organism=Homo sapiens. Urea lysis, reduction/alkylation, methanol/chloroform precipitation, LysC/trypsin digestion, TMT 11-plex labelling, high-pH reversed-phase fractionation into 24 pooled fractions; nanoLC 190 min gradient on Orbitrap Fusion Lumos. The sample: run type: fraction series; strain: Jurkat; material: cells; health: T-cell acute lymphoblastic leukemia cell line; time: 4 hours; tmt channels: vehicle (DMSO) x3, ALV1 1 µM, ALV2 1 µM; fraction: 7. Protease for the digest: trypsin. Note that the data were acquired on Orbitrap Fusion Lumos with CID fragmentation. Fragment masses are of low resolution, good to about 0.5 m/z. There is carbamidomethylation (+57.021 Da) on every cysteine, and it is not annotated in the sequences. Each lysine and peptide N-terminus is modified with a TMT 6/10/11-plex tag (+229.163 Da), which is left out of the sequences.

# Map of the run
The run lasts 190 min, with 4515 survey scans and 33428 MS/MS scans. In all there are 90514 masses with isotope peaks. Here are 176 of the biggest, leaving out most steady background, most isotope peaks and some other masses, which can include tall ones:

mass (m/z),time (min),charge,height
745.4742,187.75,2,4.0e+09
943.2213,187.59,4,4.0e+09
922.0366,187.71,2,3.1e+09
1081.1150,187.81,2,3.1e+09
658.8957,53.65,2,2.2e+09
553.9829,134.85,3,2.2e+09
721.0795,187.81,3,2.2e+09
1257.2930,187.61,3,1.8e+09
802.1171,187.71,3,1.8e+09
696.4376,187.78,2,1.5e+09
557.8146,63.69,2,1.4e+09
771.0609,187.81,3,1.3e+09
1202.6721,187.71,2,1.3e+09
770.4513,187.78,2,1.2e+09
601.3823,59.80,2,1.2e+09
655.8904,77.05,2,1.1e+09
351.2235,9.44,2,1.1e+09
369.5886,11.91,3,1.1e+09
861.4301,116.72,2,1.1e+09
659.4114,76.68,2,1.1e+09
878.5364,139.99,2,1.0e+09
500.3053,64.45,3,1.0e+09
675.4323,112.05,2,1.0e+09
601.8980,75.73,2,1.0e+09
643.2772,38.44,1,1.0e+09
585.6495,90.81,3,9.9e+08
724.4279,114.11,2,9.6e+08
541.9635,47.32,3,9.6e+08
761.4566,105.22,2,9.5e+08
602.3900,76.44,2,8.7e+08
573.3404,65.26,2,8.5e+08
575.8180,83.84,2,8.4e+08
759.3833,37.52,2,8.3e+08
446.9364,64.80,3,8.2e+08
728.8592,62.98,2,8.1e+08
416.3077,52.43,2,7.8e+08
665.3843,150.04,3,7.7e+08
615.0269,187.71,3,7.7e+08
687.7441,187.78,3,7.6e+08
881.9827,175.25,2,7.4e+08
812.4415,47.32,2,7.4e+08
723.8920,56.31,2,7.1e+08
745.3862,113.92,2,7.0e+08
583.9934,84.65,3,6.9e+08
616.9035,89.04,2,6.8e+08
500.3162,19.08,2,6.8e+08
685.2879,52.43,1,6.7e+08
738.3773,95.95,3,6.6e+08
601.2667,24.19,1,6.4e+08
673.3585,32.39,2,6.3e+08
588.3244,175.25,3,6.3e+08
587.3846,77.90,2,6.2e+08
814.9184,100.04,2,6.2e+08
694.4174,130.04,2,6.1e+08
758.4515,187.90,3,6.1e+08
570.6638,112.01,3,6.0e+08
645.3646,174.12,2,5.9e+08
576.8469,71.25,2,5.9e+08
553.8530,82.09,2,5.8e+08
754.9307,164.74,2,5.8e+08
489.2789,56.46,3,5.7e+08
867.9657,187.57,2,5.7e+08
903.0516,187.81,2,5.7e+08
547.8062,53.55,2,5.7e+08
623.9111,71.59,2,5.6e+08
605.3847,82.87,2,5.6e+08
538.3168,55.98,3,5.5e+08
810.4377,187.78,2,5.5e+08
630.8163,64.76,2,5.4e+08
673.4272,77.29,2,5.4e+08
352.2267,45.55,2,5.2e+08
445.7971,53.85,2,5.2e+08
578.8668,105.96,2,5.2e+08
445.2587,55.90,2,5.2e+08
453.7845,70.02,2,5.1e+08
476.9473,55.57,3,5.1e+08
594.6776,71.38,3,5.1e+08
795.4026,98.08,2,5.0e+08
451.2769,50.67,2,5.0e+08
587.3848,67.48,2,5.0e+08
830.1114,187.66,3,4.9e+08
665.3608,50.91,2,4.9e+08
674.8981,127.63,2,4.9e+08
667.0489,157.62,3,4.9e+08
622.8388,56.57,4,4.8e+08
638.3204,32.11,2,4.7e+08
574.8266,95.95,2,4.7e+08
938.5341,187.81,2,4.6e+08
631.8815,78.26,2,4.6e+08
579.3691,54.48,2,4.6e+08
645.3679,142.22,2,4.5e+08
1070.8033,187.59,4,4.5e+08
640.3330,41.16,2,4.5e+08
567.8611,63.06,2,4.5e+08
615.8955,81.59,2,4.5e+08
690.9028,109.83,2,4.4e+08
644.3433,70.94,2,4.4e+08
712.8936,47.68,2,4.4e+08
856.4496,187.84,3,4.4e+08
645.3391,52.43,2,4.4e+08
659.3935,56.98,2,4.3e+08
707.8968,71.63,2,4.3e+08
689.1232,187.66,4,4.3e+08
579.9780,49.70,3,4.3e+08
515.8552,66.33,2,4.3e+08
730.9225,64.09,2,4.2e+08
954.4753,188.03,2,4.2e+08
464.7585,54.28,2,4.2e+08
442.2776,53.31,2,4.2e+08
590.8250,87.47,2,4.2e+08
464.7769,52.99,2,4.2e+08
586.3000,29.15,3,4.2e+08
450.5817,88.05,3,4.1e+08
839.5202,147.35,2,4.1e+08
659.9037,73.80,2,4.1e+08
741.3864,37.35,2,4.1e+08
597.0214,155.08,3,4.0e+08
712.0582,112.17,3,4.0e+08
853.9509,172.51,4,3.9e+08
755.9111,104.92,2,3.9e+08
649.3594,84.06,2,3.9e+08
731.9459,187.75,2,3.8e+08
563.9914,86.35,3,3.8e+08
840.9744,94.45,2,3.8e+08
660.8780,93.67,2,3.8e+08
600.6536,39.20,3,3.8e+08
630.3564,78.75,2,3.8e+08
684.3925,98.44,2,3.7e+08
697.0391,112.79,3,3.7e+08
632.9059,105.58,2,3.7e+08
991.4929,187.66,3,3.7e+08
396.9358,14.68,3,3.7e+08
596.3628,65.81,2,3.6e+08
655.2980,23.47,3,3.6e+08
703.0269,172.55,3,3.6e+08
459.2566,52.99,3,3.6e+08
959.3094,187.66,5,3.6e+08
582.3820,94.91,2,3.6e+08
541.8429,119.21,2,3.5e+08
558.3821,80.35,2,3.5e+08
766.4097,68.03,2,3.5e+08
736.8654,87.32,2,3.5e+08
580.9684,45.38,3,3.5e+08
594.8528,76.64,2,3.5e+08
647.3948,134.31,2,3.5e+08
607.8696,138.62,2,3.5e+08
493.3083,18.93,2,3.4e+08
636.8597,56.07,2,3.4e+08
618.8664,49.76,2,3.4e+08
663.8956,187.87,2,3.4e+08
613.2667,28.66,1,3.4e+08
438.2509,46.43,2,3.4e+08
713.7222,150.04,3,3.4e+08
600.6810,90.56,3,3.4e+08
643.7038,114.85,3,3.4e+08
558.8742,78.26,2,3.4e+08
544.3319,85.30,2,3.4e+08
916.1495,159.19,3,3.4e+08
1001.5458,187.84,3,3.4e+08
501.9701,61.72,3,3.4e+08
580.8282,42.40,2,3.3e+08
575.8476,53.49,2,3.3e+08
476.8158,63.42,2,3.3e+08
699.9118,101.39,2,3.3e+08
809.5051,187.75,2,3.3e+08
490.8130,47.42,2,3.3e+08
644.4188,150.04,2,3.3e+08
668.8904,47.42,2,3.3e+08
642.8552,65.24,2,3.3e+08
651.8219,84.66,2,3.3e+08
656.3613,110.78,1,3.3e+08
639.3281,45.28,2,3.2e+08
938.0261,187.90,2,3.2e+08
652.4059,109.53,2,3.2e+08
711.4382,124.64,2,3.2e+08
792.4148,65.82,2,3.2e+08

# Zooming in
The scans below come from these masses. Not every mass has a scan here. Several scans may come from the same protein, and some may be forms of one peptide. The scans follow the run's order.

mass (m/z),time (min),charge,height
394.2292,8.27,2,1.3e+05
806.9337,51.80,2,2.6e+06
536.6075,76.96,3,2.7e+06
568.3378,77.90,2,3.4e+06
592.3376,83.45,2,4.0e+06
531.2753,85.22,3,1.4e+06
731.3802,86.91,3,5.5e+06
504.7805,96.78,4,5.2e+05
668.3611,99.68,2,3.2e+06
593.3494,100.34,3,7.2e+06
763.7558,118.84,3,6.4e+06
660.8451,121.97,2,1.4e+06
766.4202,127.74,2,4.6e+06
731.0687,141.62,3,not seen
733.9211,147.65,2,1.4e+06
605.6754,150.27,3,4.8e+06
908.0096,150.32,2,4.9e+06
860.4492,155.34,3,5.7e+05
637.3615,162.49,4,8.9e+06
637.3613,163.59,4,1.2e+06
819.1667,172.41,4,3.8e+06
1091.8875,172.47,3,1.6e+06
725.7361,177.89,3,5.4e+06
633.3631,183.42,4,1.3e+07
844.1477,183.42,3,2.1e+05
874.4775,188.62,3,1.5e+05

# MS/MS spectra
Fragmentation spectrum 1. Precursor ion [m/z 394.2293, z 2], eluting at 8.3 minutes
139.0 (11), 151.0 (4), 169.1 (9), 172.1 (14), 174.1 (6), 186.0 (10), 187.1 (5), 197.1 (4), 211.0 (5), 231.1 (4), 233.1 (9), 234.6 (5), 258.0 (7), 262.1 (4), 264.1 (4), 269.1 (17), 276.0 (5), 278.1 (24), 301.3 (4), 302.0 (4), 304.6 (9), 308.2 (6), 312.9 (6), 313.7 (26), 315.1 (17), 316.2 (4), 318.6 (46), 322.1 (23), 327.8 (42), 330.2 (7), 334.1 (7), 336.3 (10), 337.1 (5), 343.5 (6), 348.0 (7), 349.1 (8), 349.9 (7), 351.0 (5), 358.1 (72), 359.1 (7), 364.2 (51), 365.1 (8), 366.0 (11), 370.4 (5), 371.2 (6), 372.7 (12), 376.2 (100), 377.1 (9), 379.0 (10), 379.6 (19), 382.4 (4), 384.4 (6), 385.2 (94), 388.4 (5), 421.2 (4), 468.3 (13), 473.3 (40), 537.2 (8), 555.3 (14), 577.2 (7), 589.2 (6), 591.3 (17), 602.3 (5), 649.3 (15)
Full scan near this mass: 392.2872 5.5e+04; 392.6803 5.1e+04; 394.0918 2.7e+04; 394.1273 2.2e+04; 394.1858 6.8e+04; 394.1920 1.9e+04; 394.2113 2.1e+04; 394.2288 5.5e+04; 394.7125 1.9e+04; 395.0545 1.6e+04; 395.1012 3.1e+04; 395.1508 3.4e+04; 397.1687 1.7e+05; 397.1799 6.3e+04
Peaks accounted for: nothing assigned
Peptide call: unassigned

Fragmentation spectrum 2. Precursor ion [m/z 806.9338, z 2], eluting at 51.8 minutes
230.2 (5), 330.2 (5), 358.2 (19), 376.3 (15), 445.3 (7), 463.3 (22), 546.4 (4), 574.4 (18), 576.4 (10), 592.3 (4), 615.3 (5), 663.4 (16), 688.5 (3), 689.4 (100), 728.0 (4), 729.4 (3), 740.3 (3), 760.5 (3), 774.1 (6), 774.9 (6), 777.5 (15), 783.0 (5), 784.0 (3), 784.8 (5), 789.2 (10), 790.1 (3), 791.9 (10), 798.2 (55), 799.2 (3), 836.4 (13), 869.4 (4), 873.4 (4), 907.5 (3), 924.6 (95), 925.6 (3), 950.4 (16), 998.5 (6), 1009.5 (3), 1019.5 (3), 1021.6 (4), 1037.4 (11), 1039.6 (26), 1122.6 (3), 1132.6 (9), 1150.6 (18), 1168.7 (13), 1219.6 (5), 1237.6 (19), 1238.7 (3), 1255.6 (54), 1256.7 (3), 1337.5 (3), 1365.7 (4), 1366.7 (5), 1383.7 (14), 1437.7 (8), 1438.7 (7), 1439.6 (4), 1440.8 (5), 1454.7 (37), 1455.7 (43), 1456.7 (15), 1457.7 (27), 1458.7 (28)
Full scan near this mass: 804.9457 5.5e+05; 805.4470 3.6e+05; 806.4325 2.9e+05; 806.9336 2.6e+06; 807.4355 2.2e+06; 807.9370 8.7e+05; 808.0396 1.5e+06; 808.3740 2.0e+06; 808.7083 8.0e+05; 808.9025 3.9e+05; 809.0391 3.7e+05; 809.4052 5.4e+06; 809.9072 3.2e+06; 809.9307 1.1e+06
Peaks accounted for:
376.3 y1+ +K
463.3 y2+ +S
576.4 y3+ +L
663.4 y4+ +S
777.5 y5+ +N
924.6 y6+ +F
1039.6 y7+ +D
1168.7 y8+ +E
1255.6 y9+ +S
358.2 b1+ +Q
574.4 b3+ +SE
689.4 b4+ +D
836.4 b5+ +F
950.4 b6+ +N
1037.4 b7+ +S
1150.6 b8+ +L
1237.6 b9+ +S
760.5 y5-NH3+
907.5 y6-NH3+
1021.6 y7-H2O+
1019.5 b7-H2O+
1132.6 b8-H2O+
1219.6 b9-H2O+
330.2 a1+
546.4 a3+
1009.5 a7+
1122.6 a8+
798.2 prec-H2O++
925.6 y6+ M+1
1256.7 y9+ M+1
Peptide call: QSEDFNSLSK (99%)
Protein: Kelch-like protein 25 (KLHL25, Q9H0H3)

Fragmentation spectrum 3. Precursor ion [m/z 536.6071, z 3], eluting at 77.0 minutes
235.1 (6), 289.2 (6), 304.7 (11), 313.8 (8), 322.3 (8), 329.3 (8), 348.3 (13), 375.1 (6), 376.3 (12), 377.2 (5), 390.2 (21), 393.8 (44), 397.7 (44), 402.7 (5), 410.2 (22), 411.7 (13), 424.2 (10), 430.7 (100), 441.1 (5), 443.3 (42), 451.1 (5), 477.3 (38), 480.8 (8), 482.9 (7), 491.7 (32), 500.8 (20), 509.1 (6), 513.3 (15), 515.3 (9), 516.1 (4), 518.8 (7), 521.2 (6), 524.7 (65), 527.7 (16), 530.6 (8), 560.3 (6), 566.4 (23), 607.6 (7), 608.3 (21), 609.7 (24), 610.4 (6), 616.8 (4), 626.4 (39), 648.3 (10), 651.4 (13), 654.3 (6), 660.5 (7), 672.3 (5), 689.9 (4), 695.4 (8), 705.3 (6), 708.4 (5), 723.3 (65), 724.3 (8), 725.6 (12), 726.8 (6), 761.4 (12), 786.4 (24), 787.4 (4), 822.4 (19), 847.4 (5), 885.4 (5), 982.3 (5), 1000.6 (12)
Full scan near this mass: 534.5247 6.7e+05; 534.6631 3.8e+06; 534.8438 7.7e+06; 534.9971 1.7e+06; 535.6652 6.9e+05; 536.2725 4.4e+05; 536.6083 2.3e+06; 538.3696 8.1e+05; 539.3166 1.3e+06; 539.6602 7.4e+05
Peaks accounted for:
289.2 y2+ +NR
390.2 y3+ +T
477.3 y4+ +S
608.3 y5+ +M
304.7 y5++
723.3 y6+ +D
822.4 y7+ +V
411.7 y7++
982.3 y8+ +C
491.7 y8++
329.3 b1+ +V
626.4 b4+ +PTV
786.4 b5+ +C
393.8 b5++
885.4 b6+ +V
443.3 b6++
1000.6 b7+ +D
500.8 b7++
566.4 b8++ +M
609.7 b9++ +S
660.5 b10++ +T
705.3 y6-H2O+
651.4 b10-H2O++
724.3 y6+ M+1
787.4 b5+ M+1
Peptide call: VPTVCVDMSTNR (99%)
Protein: Serine/threonine-protein kinase A-Raf (ARAF, P10398)

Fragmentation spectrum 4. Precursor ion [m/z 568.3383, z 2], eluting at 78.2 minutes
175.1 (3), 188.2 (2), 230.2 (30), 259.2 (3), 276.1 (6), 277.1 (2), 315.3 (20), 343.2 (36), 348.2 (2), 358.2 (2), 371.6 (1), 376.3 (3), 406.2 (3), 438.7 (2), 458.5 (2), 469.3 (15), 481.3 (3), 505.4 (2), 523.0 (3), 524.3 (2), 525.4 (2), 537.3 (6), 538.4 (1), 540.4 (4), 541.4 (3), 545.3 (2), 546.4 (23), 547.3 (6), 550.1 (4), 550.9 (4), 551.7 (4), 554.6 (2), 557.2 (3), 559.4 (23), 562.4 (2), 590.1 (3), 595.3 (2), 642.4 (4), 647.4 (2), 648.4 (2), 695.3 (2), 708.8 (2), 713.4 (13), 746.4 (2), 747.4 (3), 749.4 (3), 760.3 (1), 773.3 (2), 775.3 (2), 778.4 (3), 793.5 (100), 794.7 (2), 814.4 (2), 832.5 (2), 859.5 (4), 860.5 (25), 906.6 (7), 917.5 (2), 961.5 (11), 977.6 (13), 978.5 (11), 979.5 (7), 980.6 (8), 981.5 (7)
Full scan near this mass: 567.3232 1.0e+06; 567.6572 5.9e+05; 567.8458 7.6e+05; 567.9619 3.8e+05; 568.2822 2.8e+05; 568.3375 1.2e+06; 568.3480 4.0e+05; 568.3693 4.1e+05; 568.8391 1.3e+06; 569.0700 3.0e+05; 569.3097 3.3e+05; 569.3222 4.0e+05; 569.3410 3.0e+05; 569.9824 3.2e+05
Peaks accounted for:
175.1 y1+ +R
276.1 y2+ +T
595.3 y5+ +TAF
793.5 y7+ +PT
343.2 b1+ +L
642.4 b4+ +PTT
713.4 b5+ +A
860.5 b6+ +F
961.5 b7+ +T
259.2 y2-NH3+
406.2 y3-NH3+
315.3 a1+
559.4 prec-H2O++
Peptide call: LPTTAFTR (99%)
Protein: Probable helicase senataxin (SETX, Q7Z333)

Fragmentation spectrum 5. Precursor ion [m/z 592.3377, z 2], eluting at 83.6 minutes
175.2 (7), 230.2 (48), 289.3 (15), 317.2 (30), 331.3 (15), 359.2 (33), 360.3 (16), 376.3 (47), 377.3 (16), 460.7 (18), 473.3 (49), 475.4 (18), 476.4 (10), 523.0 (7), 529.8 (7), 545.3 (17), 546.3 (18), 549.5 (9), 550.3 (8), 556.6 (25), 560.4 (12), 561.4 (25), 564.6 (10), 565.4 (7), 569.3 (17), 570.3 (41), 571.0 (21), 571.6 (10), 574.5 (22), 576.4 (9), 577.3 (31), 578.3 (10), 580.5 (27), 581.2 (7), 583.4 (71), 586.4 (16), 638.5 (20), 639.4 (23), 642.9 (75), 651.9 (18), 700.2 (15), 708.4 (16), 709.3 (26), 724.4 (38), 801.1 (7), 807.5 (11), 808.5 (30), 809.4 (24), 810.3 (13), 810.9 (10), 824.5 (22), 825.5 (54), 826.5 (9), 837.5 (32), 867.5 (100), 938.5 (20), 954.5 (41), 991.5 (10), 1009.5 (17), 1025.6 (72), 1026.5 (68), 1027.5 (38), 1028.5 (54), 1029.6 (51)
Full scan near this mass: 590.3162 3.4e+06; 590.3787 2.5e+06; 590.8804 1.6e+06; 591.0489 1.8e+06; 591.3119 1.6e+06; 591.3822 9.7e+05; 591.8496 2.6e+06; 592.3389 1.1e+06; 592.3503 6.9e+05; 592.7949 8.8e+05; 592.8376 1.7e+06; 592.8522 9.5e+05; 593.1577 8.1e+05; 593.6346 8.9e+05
Peaks accounted for:
175.2 y1+ +R
867.5 y7+
317.2 b1+ +S
561.4 b3+ +PF
724.4 b4+ +Y
837.5 b5+ +L
938.5 b6+ +T
1009.5 b7+ +A
991.5 b7-H2O+
289.3 a1+
583.4 prec-H2O++
Peptide call: SPFYLTAR (98%)
Protein: Uncharacterized protein KIAA1958 (KIAA1958, Q8N8K9)

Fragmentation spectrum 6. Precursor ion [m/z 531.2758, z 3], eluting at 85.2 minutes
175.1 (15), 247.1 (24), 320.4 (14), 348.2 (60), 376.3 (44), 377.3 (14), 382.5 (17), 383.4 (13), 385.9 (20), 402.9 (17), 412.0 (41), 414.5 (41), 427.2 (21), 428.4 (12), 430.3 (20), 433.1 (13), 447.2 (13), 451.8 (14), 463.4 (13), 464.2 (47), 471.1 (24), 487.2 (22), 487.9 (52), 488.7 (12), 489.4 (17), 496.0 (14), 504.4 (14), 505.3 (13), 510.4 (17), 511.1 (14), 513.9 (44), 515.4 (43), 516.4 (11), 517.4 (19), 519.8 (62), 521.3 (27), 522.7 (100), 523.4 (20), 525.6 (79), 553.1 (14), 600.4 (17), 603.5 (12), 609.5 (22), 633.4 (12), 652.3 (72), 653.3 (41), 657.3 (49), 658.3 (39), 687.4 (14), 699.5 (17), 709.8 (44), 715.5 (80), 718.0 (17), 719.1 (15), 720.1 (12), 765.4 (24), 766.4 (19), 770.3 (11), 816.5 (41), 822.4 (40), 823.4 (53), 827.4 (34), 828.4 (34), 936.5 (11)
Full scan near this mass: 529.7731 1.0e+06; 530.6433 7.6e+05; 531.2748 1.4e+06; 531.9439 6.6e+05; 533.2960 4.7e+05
Peaks accounted for:
175.1 y1+ +R
427.2 y3+ +HD
657.3 y5+ +ET
770.3 y6+ +L
385.9 y6++
827.4 y7+ +G
414.5 y7++
521.3 b3+ +GSF
652.3 b4+ +M
765.4 b5+ +L
822.4 b6+ +G
412.0 b6++
709.8 b11++
402.9 b6-H2O++
525.6 prec-H2O+++
Peptide call: GSFMLGLETHDR (99%)
Protein: COP9 signalosome complex subunit 5 (COPS5, Q92905)

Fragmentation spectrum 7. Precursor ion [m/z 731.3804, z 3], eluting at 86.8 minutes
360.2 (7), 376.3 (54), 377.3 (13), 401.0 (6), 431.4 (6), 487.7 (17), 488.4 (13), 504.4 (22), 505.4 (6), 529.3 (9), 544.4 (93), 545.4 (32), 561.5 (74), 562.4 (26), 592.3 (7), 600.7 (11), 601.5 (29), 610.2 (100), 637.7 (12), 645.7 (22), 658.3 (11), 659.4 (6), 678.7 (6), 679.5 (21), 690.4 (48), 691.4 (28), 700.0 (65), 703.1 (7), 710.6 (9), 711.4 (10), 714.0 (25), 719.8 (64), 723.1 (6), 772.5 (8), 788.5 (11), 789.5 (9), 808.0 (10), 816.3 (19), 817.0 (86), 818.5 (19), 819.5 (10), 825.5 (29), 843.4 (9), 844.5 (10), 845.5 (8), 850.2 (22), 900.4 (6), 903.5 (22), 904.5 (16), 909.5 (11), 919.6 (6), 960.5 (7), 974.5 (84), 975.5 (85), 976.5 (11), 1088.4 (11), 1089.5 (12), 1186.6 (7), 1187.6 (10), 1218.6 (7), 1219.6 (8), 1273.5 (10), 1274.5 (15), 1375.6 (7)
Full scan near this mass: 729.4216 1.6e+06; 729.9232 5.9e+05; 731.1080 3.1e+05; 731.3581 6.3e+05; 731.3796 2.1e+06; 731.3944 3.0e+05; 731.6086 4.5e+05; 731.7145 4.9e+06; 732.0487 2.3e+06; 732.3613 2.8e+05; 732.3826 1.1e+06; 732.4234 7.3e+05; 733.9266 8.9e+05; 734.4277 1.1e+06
Peaks accounted for:
376.3 y1+ +K
504.4 y2+ +Q
690.4 y4+ +EG
818.5 y5+ +Q
919.6 y6+ +T
1218.6 y9+ +PDS
610.2 y9++
645.7 y10++ +A
703.1 y11++ +D
431.4 b2+ +NS
544.4 b3+ +L
788.5 b5+ +PF
903.5 b6+ +D
974.5 b7+ +A
1186.6 b9+ +PD
1273.5 b10+ +S
637.7 b10++
678.7 b11-H2O++
561.5 y3+ or y8++
377.3 y1+ M+1
505.4 y2+ M+1
545.4 b3+ M+1
691.4 y4+ M+1
819.5 y5+ M+1
904.5 b6+ M+1
Peptide call: NSLPFDAPDSTQEGQK (99%)
Protein: Hyccin 2 (HYCC2, Q8IXS8)

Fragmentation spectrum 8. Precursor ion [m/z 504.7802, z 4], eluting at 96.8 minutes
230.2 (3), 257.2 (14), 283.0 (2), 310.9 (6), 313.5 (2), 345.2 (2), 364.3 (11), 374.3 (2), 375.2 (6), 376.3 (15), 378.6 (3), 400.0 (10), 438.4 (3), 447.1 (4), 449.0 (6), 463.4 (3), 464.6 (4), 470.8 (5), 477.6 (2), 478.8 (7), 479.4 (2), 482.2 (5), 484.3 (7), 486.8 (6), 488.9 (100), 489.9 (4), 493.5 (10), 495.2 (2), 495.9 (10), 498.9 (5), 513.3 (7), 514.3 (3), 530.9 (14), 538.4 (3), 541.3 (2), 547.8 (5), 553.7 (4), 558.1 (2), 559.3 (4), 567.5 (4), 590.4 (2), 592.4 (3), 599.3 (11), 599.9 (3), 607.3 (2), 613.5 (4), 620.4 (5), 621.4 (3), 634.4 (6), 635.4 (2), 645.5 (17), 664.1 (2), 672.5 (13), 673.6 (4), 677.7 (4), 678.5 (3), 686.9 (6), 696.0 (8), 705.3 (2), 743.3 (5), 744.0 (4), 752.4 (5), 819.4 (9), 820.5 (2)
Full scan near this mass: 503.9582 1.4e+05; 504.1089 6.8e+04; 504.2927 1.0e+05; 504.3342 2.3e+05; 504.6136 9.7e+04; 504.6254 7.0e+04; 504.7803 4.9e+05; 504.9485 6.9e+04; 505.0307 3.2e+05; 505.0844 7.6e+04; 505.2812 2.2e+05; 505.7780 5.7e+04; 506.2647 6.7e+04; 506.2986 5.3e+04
Peaks accounted for:
376.3 y1+ +K
513.3 y2+ +H
257.2 y2++
364.3 y4++ +TL
530.9 y7++ +AM[Oxidation]D
599.3 y8++ +H
400.0 y8+++
345.2 b1+ +D
559.3 b3+ +IT
672.5 b4+ +L
819.4 b5+ +F
645.5 b9++
673.6 b4+ M+1
820.5 b5+ M+1
Peptide call: DITLFHAM[Oxidation]DTLHK (99%)
Protein: Metastasis-associated protein MTA1 (MTA1, Q13330)

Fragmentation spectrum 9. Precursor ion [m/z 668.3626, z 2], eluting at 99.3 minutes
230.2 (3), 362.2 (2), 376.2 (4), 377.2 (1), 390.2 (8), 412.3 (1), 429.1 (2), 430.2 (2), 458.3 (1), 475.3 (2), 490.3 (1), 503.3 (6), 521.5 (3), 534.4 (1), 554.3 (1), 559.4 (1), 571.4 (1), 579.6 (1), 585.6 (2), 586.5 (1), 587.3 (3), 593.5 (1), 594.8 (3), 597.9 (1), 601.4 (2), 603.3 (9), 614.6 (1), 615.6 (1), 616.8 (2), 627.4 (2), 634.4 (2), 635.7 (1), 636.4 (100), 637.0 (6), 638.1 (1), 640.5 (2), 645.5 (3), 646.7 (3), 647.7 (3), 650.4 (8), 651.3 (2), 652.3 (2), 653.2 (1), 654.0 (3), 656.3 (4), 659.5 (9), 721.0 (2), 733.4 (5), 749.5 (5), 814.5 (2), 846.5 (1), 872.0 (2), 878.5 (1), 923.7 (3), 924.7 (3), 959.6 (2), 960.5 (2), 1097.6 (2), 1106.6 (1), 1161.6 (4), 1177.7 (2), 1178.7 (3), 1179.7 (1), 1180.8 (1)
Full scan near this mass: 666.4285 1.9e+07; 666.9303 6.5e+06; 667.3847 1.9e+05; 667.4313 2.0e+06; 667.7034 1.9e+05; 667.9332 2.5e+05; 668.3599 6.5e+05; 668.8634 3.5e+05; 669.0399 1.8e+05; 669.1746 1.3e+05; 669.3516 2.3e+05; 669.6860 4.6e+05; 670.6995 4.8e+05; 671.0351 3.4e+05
Peaks accounted for:
603.3 y5+
733.4 b4+
1161.6 b8+
659.5 prec-H2O++
Peptide call: M[Oxidation]LQDLLSDR (90%)
Protein: Myomegalin (PDE4DIP, Q5VU43)

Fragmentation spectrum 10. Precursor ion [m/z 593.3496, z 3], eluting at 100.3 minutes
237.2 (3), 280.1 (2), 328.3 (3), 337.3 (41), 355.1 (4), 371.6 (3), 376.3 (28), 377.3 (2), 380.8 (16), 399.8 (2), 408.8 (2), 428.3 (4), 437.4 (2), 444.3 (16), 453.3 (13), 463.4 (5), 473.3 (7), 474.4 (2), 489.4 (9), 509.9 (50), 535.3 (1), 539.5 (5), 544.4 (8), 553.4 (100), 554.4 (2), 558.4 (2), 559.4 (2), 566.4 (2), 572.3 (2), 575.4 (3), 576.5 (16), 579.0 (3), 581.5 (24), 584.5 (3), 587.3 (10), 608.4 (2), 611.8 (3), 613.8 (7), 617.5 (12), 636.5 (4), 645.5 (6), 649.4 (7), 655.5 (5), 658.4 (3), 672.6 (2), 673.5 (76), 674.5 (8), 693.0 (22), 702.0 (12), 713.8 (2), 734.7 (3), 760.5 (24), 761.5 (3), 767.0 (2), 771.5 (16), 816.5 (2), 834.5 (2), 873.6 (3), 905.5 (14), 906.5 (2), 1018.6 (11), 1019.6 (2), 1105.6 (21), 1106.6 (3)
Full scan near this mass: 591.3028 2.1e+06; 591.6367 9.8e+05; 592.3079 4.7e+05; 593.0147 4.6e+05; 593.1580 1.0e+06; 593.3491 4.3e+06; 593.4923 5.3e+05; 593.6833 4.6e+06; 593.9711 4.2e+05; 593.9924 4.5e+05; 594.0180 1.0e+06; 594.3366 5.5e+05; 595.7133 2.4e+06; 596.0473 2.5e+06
Peaks accounted for:
376.3 y1+ +K
489.4 y2+ +L
576.5 y3+ +S
673.5 y4+ +P
337.3 y4++
760.5 y5+ +S
380.8 y5++
873.6 y6+ +L
437.4 y6++
834.5 b6+
905.5 b7+ +A
453.3 b7++
1018.6 b8+ +L
509.9 b8++
1105.6 b9+ +S
553.4 b9++
645.5 b11++ +PS
702.0 b12++ +L
558.4 y3-H2O+
655.5 y4-H2O+
428.3 y6-H2O++
408.8 b6-H2O++
444.3 b7-H2O++
544.4 b9-H2O++
693.0 b12-H2O++
587.3 prec-H2O+++
377.3 y1+ M+1
674.5 y4+ M+1
761.5 y5+ M+1
906.5 b7+ M+1
1019.6 b8+ M+1
1106.6 b9+ M+1
Peptide call: SLETSSALSPSLK (99%)
Protein: Probable helicase senataxin (SETX, Q7Z333)

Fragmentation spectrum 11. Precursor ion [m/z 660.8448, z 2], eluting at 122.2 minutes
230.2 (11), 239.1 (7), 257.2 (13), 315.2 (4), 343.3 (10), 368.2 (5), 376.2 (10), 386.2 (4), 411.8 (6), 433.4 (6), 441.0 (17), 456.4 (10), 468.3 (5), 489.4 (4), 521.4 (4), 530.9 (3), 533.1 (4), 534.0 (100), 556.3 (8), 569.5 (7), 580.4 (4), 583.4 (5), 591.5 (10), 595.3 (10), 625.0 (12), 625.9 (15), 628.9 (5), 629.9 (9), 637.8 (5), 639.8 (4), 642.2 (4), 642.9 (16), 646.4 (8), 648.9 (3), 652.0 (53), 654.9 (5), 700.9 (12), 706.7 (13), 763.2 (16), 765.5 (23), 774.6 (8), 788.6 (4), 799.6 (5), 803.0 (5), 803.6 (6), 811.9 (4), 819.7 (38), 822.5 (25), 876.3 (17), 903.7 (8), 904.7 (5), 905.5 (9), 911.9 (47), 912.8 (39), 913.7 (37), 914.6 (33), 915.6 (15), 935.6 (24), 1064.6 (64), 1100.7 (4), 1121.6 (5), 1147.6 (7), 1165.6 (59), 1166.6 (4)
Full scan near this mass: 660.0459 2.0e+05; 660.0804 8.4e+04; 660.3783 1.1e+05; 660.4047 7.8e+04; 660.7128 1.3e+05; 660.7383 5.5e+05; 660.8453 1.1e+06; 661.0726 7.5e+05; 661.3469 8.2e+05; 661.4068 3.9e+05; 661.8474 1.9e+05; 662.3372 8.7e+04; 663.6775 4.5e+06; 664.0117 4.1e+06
Relative to scan 6, this peptide measures about 271.13 Da lighter. The peaks in common include scan 6's b3+, b5+ and b6+. Moved by the same mass: that scan's y5+ to 386.2 (y3+ here), y7+ to 556.3 (y5+ here).
Peaks accounted for:
257.2 y2+ +TH
386.2 y3+ +E
556.3 y5+ +GL
521.4 b3+ +GSF
765.5 b5+ +ML
822.5 b6+ +G
935.6 b7+ +L
1064.6 b8+ +E
1165.6 b9+ +T
239.1 y2-H2O+
368.2 y3-H2O+
1147.6 b9-H2O+
652.0 prec-H2O++
1166.6 b9+ M+1
Peptide call: GSFMLGLETH (99%)
Protein: COP9 signalosome complex subunit 5 (COPS5, Q92905)

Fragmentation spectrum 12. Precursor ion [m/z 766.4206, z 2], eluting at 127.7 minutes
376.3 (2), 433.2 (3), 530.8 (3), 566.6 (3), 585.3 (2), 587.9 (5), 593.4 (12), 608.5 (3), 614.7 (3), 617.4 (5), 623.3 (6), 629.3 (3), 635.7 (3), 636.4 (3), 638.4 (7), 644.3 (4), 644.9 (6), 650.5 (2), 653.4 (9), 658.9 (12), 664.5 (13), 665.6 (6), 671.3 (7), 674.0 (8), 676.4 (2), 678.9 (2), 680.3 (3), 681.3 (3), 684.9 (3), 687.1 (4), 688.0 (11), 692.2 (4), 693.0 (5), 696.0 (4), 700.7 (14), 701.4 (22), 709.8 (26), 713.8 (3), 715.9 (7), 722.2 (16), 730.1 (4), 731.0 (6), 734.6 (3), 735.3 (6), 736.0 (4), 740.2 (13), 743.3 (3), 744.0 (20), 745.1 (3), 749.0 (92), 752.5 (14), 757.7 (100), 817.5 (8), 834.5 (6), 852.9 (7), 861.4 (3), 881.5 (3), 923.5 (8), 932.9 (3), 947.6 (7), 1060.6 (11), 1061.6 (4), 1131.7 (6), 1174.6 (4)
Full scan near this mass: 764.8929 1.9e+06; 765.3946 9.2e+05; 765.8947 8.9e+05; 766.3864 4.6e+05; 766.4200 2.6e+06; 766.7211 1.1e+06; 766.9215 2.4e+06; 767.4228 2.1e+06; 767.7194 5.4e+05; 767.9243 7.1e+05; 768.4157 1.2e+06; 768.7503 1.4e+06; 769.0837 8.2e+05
Peaks accounted for:
585.3 y5+
701.4 b4+
947.6 b6+ +VF
1060.6 b7+ +L
1131.7 b8+ +A
757.7 prec-H2O++
1061.6 b7+ M+1
Peptide call: ENDLVFLAPER (30%); alternatively none of these (70%)
Protein: Probable helicase senataxin (SETX, Q7Z333), if the peptide is right

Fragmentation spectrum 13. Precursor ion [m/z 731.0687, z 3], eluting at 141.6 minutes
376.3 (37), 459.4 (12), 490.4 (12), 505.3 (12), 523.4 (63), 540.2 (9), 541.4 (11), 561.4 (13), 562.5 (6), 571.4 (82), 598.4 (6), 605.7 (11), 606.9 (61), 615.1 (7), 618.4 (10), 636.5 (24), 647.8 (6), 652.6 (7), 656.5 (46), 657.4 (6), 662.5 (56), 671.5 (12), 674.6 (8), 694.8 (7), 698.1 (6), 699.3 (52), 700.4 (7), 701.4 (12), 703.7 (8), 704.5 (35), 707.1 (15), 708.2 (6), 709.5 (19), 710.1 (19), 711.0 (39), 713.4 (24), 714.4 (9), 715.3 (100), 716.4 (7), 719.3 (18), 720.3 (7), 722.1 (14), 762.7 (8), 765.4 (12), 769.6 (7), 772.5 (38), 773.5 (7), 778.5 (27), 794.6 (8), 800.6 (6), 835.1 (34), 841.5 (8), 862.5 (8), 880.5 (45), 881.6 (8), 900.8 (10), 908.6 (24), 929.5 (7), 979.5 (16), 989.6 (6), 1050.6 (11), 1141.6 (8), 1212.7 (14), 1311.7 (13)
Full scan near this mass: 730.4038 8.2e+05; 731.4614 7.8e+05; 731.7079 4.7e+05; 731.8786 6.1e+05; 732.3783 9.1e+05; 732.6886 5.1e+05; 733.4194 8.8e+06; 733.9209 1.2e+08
Peaks accounted for:
376.3 y1+ +K
523.4 y2+ +M[Oxidation]
636.5 y3+ +L
765.4 y4+ +E
880.5 y5+ +D
979.5 y6+ +V
490.4 y6++
1050.6 y7+ +A
561.4 y8++ +A
541.4 b3+ +VLV
772.5 b5+ +CA
1141.6 b9+
571.4 b9++
1212.7 b10+ +A
606.9 b10++
1311.7 b11+ +V
656.5 b11++
778.5 b13++ +DE
835.1 b14++ +L
908.6 b15++ +M[Oxidation]
505.3 y2-H2O+
862.5 y5-H2O+
769.6 b13-H2O++
618.4 y9++ or y3-H2O+
701.4 b4+ or y11-H2O++
773.5 b5+ M+1
881.6 y5+ M+1
Peptide call: VLVCAPSNAAVDELM[Oxidation]K (99%)
Protein: Probable helicase senataxin (SETX, Q7Z333)

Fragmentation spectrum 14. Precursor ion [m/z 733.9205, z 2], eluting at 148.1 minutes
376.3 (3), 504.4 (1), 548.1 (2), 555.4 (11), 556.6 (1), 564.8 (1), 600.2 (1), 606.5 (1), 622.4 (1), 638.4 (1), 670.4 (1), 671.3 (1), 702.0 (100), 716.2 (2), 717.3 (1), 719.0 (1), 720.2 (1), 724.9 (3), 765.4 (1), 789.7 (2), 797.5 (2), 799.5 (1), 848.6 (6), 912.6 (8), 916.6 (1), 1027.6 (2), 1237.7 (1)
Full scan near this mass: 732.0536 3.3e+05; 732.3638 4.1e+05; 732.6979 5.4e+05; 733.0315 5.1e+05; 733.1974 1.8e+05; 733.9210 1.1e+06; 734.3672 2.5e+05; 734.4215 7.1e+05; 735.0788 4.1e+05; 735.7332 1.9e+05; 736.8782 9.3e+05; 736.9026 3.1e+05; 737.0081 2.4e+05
Peaks accounted for:
376.3 y1+ +K
670.4 y3+ +FM[Oxidation]
912.6 y5+ +IE
555.4 b3+ +PLD
797.5 b5+ +IE
724.9 prec-H2O++
Peptide call: PLDIEFM[Oxidation]K (75%); alternatively PLDLEFM[Oxidation]K (15%)
Protein: Septin-9 (SEPTIN9, Q9UHD8) (or a close relative)

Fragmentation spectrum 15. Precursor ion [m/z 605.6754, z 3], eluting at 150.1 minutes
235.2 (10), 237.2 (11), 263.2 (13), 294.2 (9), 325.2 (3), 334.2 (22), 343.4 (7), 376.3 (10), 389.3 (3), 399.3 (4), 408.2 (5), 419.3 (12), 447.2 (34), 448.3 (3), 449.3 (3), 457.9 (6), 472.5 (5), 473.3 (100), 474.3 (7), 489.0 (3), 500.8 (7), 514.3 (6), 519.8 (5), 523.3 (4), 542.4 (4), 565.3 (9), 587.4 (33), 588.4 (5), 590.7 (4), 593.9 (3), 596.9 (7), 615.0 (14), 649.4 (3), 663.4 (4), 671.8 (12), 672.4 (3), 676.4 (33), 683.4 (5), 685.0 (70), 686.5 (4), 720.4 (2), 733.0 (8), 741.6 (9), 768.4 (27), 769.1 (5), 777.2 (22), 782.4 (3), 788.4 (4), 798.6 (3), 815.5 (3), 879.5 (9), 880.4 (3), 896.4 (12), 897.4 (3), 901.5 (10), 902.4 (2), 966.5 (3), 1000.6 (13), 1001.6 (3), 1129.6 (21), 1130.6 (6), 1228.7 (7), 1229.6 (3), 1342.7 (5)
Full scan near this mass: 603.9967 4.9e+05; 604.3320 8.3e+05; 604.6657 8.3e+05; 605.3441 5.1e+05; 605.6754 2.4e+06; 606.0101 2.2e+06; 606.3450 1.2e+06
Peaks accounted for:
376.3 y1+ +K
473.3 y2+ +P
896.4 b5+
788.4 y5-H2O+
879.5 b5-NH3+
237.2 y2++ or b2++
671.8 y9++ or b9++
474.3 y2+ M+1
880.4 b5-NH3+ M+1
897.4 b5+ M+1
Peptide call: ENFIYLADFPK (95%)
Protein: Cation channel sperm-associated auxiliary subunit gamma (CATSPERG, Q6ZRH7)

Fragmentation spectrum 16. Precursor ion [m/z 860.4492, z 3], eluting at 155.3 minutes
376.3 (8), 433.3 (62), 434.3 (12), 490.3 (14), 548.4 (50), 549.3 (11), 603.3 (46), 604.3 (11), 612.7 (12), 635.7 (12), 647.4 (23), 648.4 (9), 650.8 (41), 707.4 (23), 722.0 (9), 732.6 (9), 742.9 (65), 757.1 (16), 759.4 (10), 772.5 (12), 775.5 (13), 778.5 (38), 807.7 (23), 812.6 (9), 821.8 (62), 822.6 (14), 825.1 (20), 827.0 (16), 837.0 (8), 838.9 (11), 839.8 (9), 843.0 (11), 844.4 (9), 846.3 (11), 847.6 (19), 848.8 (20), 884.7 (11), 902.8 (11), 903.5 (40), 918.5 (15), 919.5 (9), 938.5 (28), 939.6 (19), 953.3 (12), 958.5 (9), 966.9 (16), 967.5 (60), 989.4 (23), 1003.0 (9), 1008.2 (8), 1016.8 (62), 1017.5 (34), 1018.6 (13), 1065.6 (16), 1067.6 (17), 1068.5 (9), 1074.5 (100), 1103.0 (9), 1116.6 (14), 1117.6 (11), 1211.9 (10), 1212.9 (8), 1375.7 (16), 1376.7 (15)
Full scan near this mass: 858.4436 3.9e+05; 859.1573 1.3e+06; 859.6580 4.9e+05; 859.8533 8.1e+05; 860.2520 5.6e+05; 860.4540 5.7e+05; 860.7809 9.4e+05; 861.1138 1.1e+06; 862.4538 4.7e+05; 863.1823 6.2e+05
Peaks accounted for:
376.3 y1+ +K
433.3 y2+ +G
548.4 y3+ +N[Deamidated]
647.4 y4+ +V
775.5 y5+ +Q
938.5 y6+ +Y
1067.6 y7+ +E
732.6 y11++
490.3 b2+ +EM
603.3 b3+ +I
918.5 b6+ +PFA
1017.5 b7+ +V
1116.6 b8+ +V
1375.7 b11+ +GSD
757.1 b12++ +H
821.8 b13++ +E
902.8 b14++ +Y
966.9 b15++ +Q
1016.8 b16++ +V
1074.5 b17++ +N[Deamidated]
812.6 b13-H2O++
434.3 y2+ M+1
549.3 y3+ M+1
604.3 b3+ M+1
648.4 y4+ M+1
919.5 b6+ M+1
939.6 y6+ M+1
1018.6 b7+ M+1
1068.5 y7+ M+1
1117.6 b8+ M+1
1376.7 b11+ M+1
Peptide call: EMIPFAVVGSDHEYQVN[Deamidated]GK (99%)
Protein: Septin-9 (SEPTIN9, Q9UHD8)

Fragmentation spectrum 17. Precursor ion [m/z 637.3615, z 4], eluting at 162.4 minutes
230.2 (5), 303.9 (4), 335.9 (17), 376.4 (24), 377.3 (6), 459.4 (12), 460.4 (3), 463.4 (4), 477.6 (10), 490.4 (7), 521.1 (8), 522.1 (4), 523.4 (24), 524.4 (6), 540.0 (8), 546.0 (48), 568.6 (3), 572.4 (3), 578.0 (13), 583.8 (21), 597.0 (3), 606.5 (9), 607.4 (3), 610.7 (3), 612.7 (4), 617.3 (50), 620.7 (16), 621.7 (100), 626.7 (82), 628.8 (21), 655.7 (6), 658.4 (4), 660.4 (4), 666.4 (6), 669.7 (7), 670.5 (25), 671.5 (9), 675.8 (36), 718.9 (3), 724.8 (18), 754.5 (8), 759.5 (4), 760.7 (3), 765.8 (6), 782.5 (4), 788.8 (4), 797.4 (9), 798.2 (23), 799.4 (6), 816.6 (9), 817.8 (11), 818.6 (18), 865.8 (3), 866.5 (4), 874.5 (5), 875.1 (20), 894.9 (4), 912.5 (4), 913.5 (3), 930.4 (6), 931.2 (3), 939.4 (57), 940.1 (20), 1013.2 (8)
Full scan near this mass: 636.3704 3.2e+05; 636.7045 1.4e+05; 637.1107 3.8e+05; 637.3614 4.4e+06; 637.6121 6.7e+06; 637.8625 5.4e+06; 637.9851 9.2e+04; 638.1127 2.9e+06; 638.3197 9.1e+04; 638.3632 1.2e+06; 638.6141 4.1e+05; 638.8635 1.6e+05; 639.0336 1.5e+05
Peaks accounted for:
376.4 y1+ +K
523.4 y2+ +M[Oxidation]
670.5 y3+ +F
335.9 y3++
799.4 y4+ +E
912.5 y5+ +I
797.4 y11++
490.4 b2+ +FI
658.4 b4+ +PA
759.5 b5+ +T
816.6 b6+ +G
477.6 b7++ +H
655.7 b10++ +SLR
546.0 b13+++ +PLD
583.8 b14+++ +I
939.4 b15++ +E
626.7 b15+++
675.8 b16+++ +F
782.5 y4-NH3+
524.4 y2+ M+1
671.5 y3+ M+1
913.5 y5+ M+1
Peptide call: FIPATGHSLRPLDIEFM[Oxidation]K (99%)
Protein: Septin-9 (SEPTIN9, Q9UHD8)

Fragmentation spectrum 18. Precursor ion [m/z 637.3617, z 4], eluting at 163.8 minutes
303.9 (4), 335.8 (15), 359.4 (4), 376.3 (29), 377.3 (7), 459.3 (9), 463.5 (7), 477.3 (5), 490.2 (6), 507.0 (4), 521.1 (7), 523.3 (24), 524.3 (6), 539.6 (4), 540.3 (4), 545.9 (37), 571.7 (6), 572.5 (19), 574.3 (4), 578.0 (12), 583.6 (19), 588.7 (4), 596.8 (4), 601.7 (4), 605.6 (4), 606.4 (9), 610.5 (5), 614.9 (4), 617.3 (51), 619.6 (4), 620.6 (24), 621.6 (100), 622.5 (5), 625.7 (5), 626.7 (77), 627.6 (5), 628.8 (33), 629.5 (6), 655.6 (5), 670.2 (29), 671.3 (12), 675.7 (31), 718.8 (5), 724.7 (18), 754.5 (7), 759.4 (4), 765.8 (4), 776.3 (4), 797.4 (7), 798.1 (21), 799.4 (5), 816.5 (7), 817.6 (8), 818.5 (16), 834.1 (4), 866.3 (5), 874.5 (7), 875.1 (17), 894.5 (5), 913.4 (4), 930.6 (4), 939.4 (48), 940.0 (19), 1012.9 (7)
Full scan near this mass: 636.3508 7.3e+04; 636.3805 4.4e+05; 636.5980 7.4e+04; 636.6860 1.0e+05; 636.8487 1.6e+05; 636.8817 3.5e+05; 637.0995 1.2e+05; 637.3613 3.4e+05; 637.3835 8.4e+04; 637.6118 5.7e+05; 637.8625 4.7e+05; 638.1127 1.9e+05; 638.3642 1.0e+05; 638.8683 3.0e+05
Same precursor as scan 17. Shared peaks include that scan's b15+++, b16+++, y1+, y2+, y3+, y3++, y4+ and y11++.
Peaks accounted for:
376.3 y1+ +K
523.3 y2+ +M[Oxidation]
670.2 y3+ +F
335.8 y3++
799.4 y4+ +E
797.4 y11++
490.2 b2+ +FI
759.4 b5+ +PAT
816.5 b6+ +G
545.9 b13+++
874.5 b14++ +I
583.6 b14+++
939.4 b15++ +E
626.7 b15+++
675.7 b16+++ +F
724.7 b17+++ +M[Oxidation]
524.3 y2+ M+1
671.3 y3+ M+1
Peptide call: FIPATGHSLRPLDIEFM[Oxidation]K (99%)
Protein: Septin-9 (SEPTIN9, Q9UHD8)

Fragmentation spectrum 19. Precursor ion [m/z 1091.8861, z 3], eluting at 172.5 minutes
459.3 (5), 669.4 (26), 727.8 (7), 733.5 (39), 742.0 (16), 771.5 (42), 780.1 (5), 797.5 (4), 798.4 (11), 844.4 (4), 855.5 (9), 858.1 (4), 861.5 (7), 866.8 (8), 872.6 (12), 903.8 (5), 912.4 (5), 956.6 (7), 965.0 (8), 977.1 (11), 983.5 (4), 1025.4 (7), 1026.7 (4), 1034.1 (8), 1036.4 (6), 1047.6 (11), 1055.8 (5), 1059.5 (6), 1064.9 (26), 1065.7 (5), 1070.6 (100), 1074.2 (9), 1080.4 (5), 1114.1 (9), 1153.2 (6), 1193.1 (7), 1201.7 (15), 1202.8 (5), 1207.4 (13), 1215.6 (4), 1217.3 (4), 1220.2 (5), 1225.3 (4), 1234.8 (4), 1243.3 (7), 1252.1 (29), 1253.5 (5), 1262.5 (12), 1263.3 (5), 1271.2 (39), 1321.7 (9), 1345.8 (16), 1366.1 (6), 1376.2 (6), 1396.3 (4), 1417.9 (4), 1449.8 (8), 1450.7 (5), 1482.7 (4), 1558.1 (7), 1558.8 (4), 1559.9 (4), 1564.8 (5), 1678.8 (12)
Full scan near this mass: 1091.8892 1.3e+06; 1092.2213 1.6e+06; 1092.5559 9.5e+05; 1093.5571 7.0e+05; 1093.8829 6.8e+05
Peaks accounted for:
733.5 y4+
861.5 y5+ +Q
1047.6 y6+ +W
1321.7 y8+ +NC
1564.8 y10+ +NE
1678.8 y11+ +N
965.0 y13++ +HI
1153.2 y17++
1201.7 y18++ +P
1252.1 y19++ +T
1366.1 y21++ +ID
771.5 b5+
872.6 b6+ +T
1026.7 b8+ +PG
1345.8 b11+ +FGD
1482.7 b12+ +H
742.0 b12++
798.4 b13++ +I
855.5 b14++ +N
977.1 b16++ +NE
1034.1 b17++ +N
1114.1 b18++ +C
1207.4 b19++ +W
1271.2 b20++ +Q
1376.2 b22++ +PI
1449.8 b23++ +M[Oxidation]
1262.5 b20-H2O++ or b20-NH3++
Peptide call: LTVIDTPGFGDHINNENCWQPIM[Oxidation]K (99%)
Protein: Septin-9 (SEPTIN9, Q9UHD8)

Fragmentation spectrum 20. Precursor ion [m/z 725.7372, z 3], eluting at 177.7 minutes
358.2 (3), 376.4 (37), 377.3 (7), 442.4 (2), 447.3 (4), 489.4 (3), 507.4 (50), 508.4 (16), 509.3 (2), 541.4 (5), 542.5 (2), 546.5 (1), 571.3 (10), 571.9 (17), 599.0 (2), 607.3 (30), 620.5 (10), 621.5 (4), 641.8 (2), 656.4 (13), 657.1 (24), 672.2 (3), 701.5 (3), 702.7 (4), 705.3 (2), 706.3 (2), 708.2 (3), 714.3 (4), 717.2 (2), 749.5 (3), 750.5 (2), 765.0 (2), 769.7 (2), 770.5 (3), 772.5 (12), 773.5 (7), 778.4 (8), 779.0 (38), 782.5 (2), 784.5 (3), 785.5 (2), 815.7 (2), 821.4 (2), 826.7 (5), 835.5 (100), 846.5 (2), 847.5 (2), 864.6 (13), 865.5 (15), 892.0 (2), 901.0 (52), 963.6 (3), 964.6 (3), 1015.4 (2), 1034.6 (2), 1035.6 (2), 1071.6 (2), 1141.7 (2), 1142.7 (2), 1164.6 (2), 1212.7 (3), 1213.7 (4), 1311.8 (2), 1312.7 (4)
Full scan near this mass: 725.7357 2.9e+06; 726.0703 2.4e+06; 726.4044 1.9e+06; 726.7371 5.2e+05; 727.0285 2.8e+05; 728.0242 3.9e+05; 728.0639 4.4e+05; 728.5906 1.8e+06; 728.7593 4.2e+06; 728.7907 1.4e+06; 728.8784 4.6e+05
Compared with scan 13, the neutral mass is about 15.99 Da lighter. Shared peaks include that scan's b9+, b9++, b10+, b10++, b11+, b11++, b13++ and y1+. Shifted by that mass: scan 13's y2+ to 507.4, y3+ to 620.5, y4+ to 749.5, y5+ to 864.6, y6+ to 963.6.
Peaks accounted for:
376.4 y1+ +K
507.4 y2+ +M
620.5 y3+ +L
749.5 y4+ +E
864.6 y5+ +D
963.6 y6+ +V
702.7 y11++
442.4 b2+ +VL
541.4 b3+ +V
701.5 b4+ +C
772.5 b5+ +A
1141.7 b9+
571.3 b9++
1212.7 b10+ +A
607.3 b10++
1311.8 b11+ +V
656.4 b11++
778.4 b13++ +DE
489.4 y2-H2O+
377.3 y1+ M+1
508.4 y2+ M+1
542.5 b3+ M+1
621.5 y3+ M+1
773.5 b5+ M+1
Peptide call: VLVCAPSNAAVDELMK (99%)
Protein: Probable helicase senataxin (SETX, Q7Z333)

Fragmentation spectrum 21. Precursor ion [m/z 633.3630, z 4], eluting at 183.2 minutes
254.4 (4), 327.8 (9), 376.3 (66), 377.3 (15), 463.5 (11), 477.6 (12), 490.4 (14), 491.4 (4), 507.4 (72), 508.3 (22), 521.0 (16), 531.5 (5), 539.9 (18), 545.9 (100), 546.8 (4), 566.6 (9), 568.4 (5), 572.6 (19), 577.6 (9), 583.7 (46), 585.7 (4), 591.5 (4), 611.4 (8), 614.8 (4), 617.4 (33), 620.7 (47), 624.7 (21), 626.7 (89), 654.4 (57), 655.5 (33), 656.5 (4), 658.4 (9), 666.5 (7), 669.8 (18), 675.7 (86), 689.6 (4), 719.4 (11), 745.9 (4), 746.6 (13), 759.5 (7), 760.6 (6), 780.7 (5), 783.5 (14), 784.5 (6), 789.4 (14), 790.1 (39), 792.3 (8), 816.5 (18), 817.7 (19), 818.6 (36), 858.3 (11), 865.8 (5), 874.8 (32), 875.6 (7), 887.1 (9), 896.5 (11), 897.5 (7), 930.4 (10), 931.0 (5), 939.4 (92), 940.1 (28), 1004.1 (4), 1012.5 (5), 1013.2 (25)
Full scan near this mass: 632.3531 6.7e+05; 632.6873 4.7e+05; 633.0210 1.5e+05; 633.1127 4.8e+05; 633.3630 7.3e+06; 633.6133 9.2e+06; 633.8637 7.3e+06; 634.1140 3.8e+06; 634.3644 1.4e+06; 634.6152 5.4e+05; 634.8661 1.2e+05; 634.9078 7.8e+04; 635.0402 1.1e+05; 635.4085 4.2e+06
Relative to scan 17, this peptide measures about 15.99 Da lighter. Shared peaks include that scan's b6+, b7++, b13+++, b14+++, b15++, b15+++, b16+++ and y1+. Moved by the same mass, divided by the ion's charge: scan 17's y2+ to 507.4, y3+ to 654.4, y3++ to 327.8, y4+ to 783.5, y5+ to 896.5.
Peaks accounted for:
376.3 y1+ +K
507.4 y2+ +M
254.4 y2++
654.4 y3+ +F
327.8 y3++
783.5 y4+ +E
896.5 y5+ +I
611.4 y8++ +PLD
689.6 y9++ +R
745.9 y10++ +L
789.4 y11++ +S
858.3 y12++ +H
572.6 y12+++
490.4 b2+ +FI
658.4 b4+ +PA
759.5 b5+ +T
816.5 b6+ +G
477.6 b7++ +H
545.9 b13+++
874.8 b14++ +I
583.7 b14+++
939.4 b15++ +E
626.7 b15+++
675.7 b16+++ +F
568.4 b9-H2O++
491.4 b2+ M+1
508.3 y2+ M+1
784.5 y4+ M+1
897.5 y5+ M+1
Peptide call: FIPATGHSLRPLDIEFMK (99%)
Protein: Septin-9 (SEPTIN9, Q9UHD8)

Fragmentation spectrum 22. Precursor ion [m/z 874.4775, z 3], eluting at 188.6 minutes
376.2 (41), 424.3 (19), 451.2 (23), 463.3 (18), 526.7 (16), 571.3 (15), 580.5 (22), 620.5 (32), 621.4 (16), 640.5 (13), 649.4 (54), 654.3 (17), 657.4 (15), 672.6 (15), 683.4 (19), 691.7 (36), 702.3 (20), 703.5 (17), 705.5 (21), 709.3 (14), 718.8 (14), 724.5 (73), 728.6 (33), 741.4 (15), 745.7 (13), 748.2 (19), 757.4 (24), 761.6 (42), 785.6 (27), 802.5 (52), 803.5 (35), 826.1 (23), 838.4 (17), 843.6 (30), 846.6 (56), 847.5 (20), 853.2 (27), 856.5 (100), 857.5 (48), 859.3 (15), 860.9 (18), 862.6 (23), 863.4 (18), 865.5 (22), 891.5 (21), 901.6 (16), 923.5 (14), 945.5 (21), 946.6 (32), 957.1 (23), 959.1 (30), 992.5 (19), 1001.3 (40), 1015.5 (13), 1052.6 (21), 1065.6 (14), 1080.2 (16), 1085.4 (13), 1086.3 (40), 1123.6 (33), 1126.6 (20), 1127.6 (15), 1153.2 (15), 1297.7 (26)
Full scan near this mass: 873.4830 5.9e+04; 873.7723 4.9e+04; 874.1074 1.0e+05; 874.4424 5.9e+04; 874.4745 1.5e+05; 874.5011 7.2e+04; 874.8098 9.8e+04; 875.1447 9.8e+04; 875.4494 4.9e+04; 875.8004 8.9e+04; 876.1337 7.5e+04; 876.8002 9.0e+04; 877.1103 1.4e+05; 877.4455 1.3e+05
Peaks accounted for: nothing assigned
Peptide call: no reliable match

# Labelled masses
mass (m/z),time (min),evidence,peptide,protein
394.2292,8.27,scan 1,not assigned,-
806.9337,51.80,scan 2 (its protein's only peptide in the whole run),QSEDFNSLSK,KLHL25 (rests on one peptide)
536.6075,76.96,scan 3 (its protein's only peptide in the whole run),VPTVCVDMSTNR,ARAF (rests on one peptide)
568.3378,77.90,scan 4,LPTTAFTR,SETX
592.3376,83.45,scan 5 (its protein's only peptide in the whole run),SPFYLTAR,KIAA1958 (rests on one peptide)
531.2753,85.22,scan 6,GSFMLGLETHDR,COPS5
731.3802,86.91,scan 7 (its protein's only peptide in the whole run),NSLPFDAPDSTQEGQK,HYCC2 (rests on one peptide)
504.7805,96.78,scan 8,DITLFHAM[Oxidation]DTLHK,MTA1
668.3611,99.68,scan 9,M[Oxidation]LQDLLSDR,PDE4DIP
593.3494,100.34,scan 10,SLETSSALSPSLK,SETX
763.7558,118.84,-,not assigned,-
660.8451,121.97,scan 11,GSFMLGLETH,COPS5
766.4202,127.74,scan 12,ENDLVFLAPER (only a guess),"SETX, if the peptide is right"
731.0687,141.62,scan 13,VLVCAPSNAAVDELM[Oxidation]K,SETX
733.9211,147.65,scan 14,PLDIEFM[Oxidation]K (I or L uncertain),SEPTIN9 (or a close relative)
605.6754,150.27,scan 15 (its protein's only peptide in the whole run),ENFIYLADFPK,CATSPERG (rests on one peptide)
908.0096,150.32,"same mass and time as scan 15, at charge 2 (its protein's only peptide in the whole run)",ENFIYLADFPK,CATSPERG (rests on one peptide)
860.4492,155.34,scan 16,EMIPFAVVGSDHEYQVN[Deamidated]GK,SEPTIN9
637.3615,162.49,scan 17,FIPATGHSLRPLDIEFM[Oxidation]K,SEPTIN9
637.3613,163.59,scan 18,FIPATGHSLRPLDIEFM[Oxidation]K,SEPTIN9
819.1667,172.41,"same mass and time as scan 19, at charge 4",LTVIDTPGFGDHINNENCWQPIM[Oxidation]K,SEPTIN9
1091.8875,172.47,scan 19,LTVIDTPGFGDHINNENCWQPIM[Oxidation]K,SEPTIN9
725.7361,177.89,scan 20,VLVCAPSNAAVDELMK,SETX
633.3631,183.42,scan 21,FIPATGHSLRPLDIEFMK,SEPTIN9
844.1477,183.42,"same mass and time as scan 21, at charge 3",FIPATGHSLRPLDIEFMK,SEPTIN9
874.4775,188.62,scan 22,not assigned,-

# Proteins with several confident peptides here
- Scans 4, 10, 13 and 20: 3 peptides of Probable helicase senataxin (SETX, Q7Z333). These scans cover residues 495-502, 1613-1625 and 2003-2018 of its 2677 residues. Scan 12 may belong here too.
- Scans 6 and 11: 2 peptides of COP9 signalosome complex subunit 5 (COPS5, Q92905). These scans cover residues 283-294 of its 334 residues.
- Scans 14, 16, 17, 18, 19 and 21: 4 peptides of Septin-9 (SEPTIN9, Q9UHD8). These scans cover residues 358-381, 414-431 and 493-511 of its 586 residues. 1 of the peptides could also come from a close relative.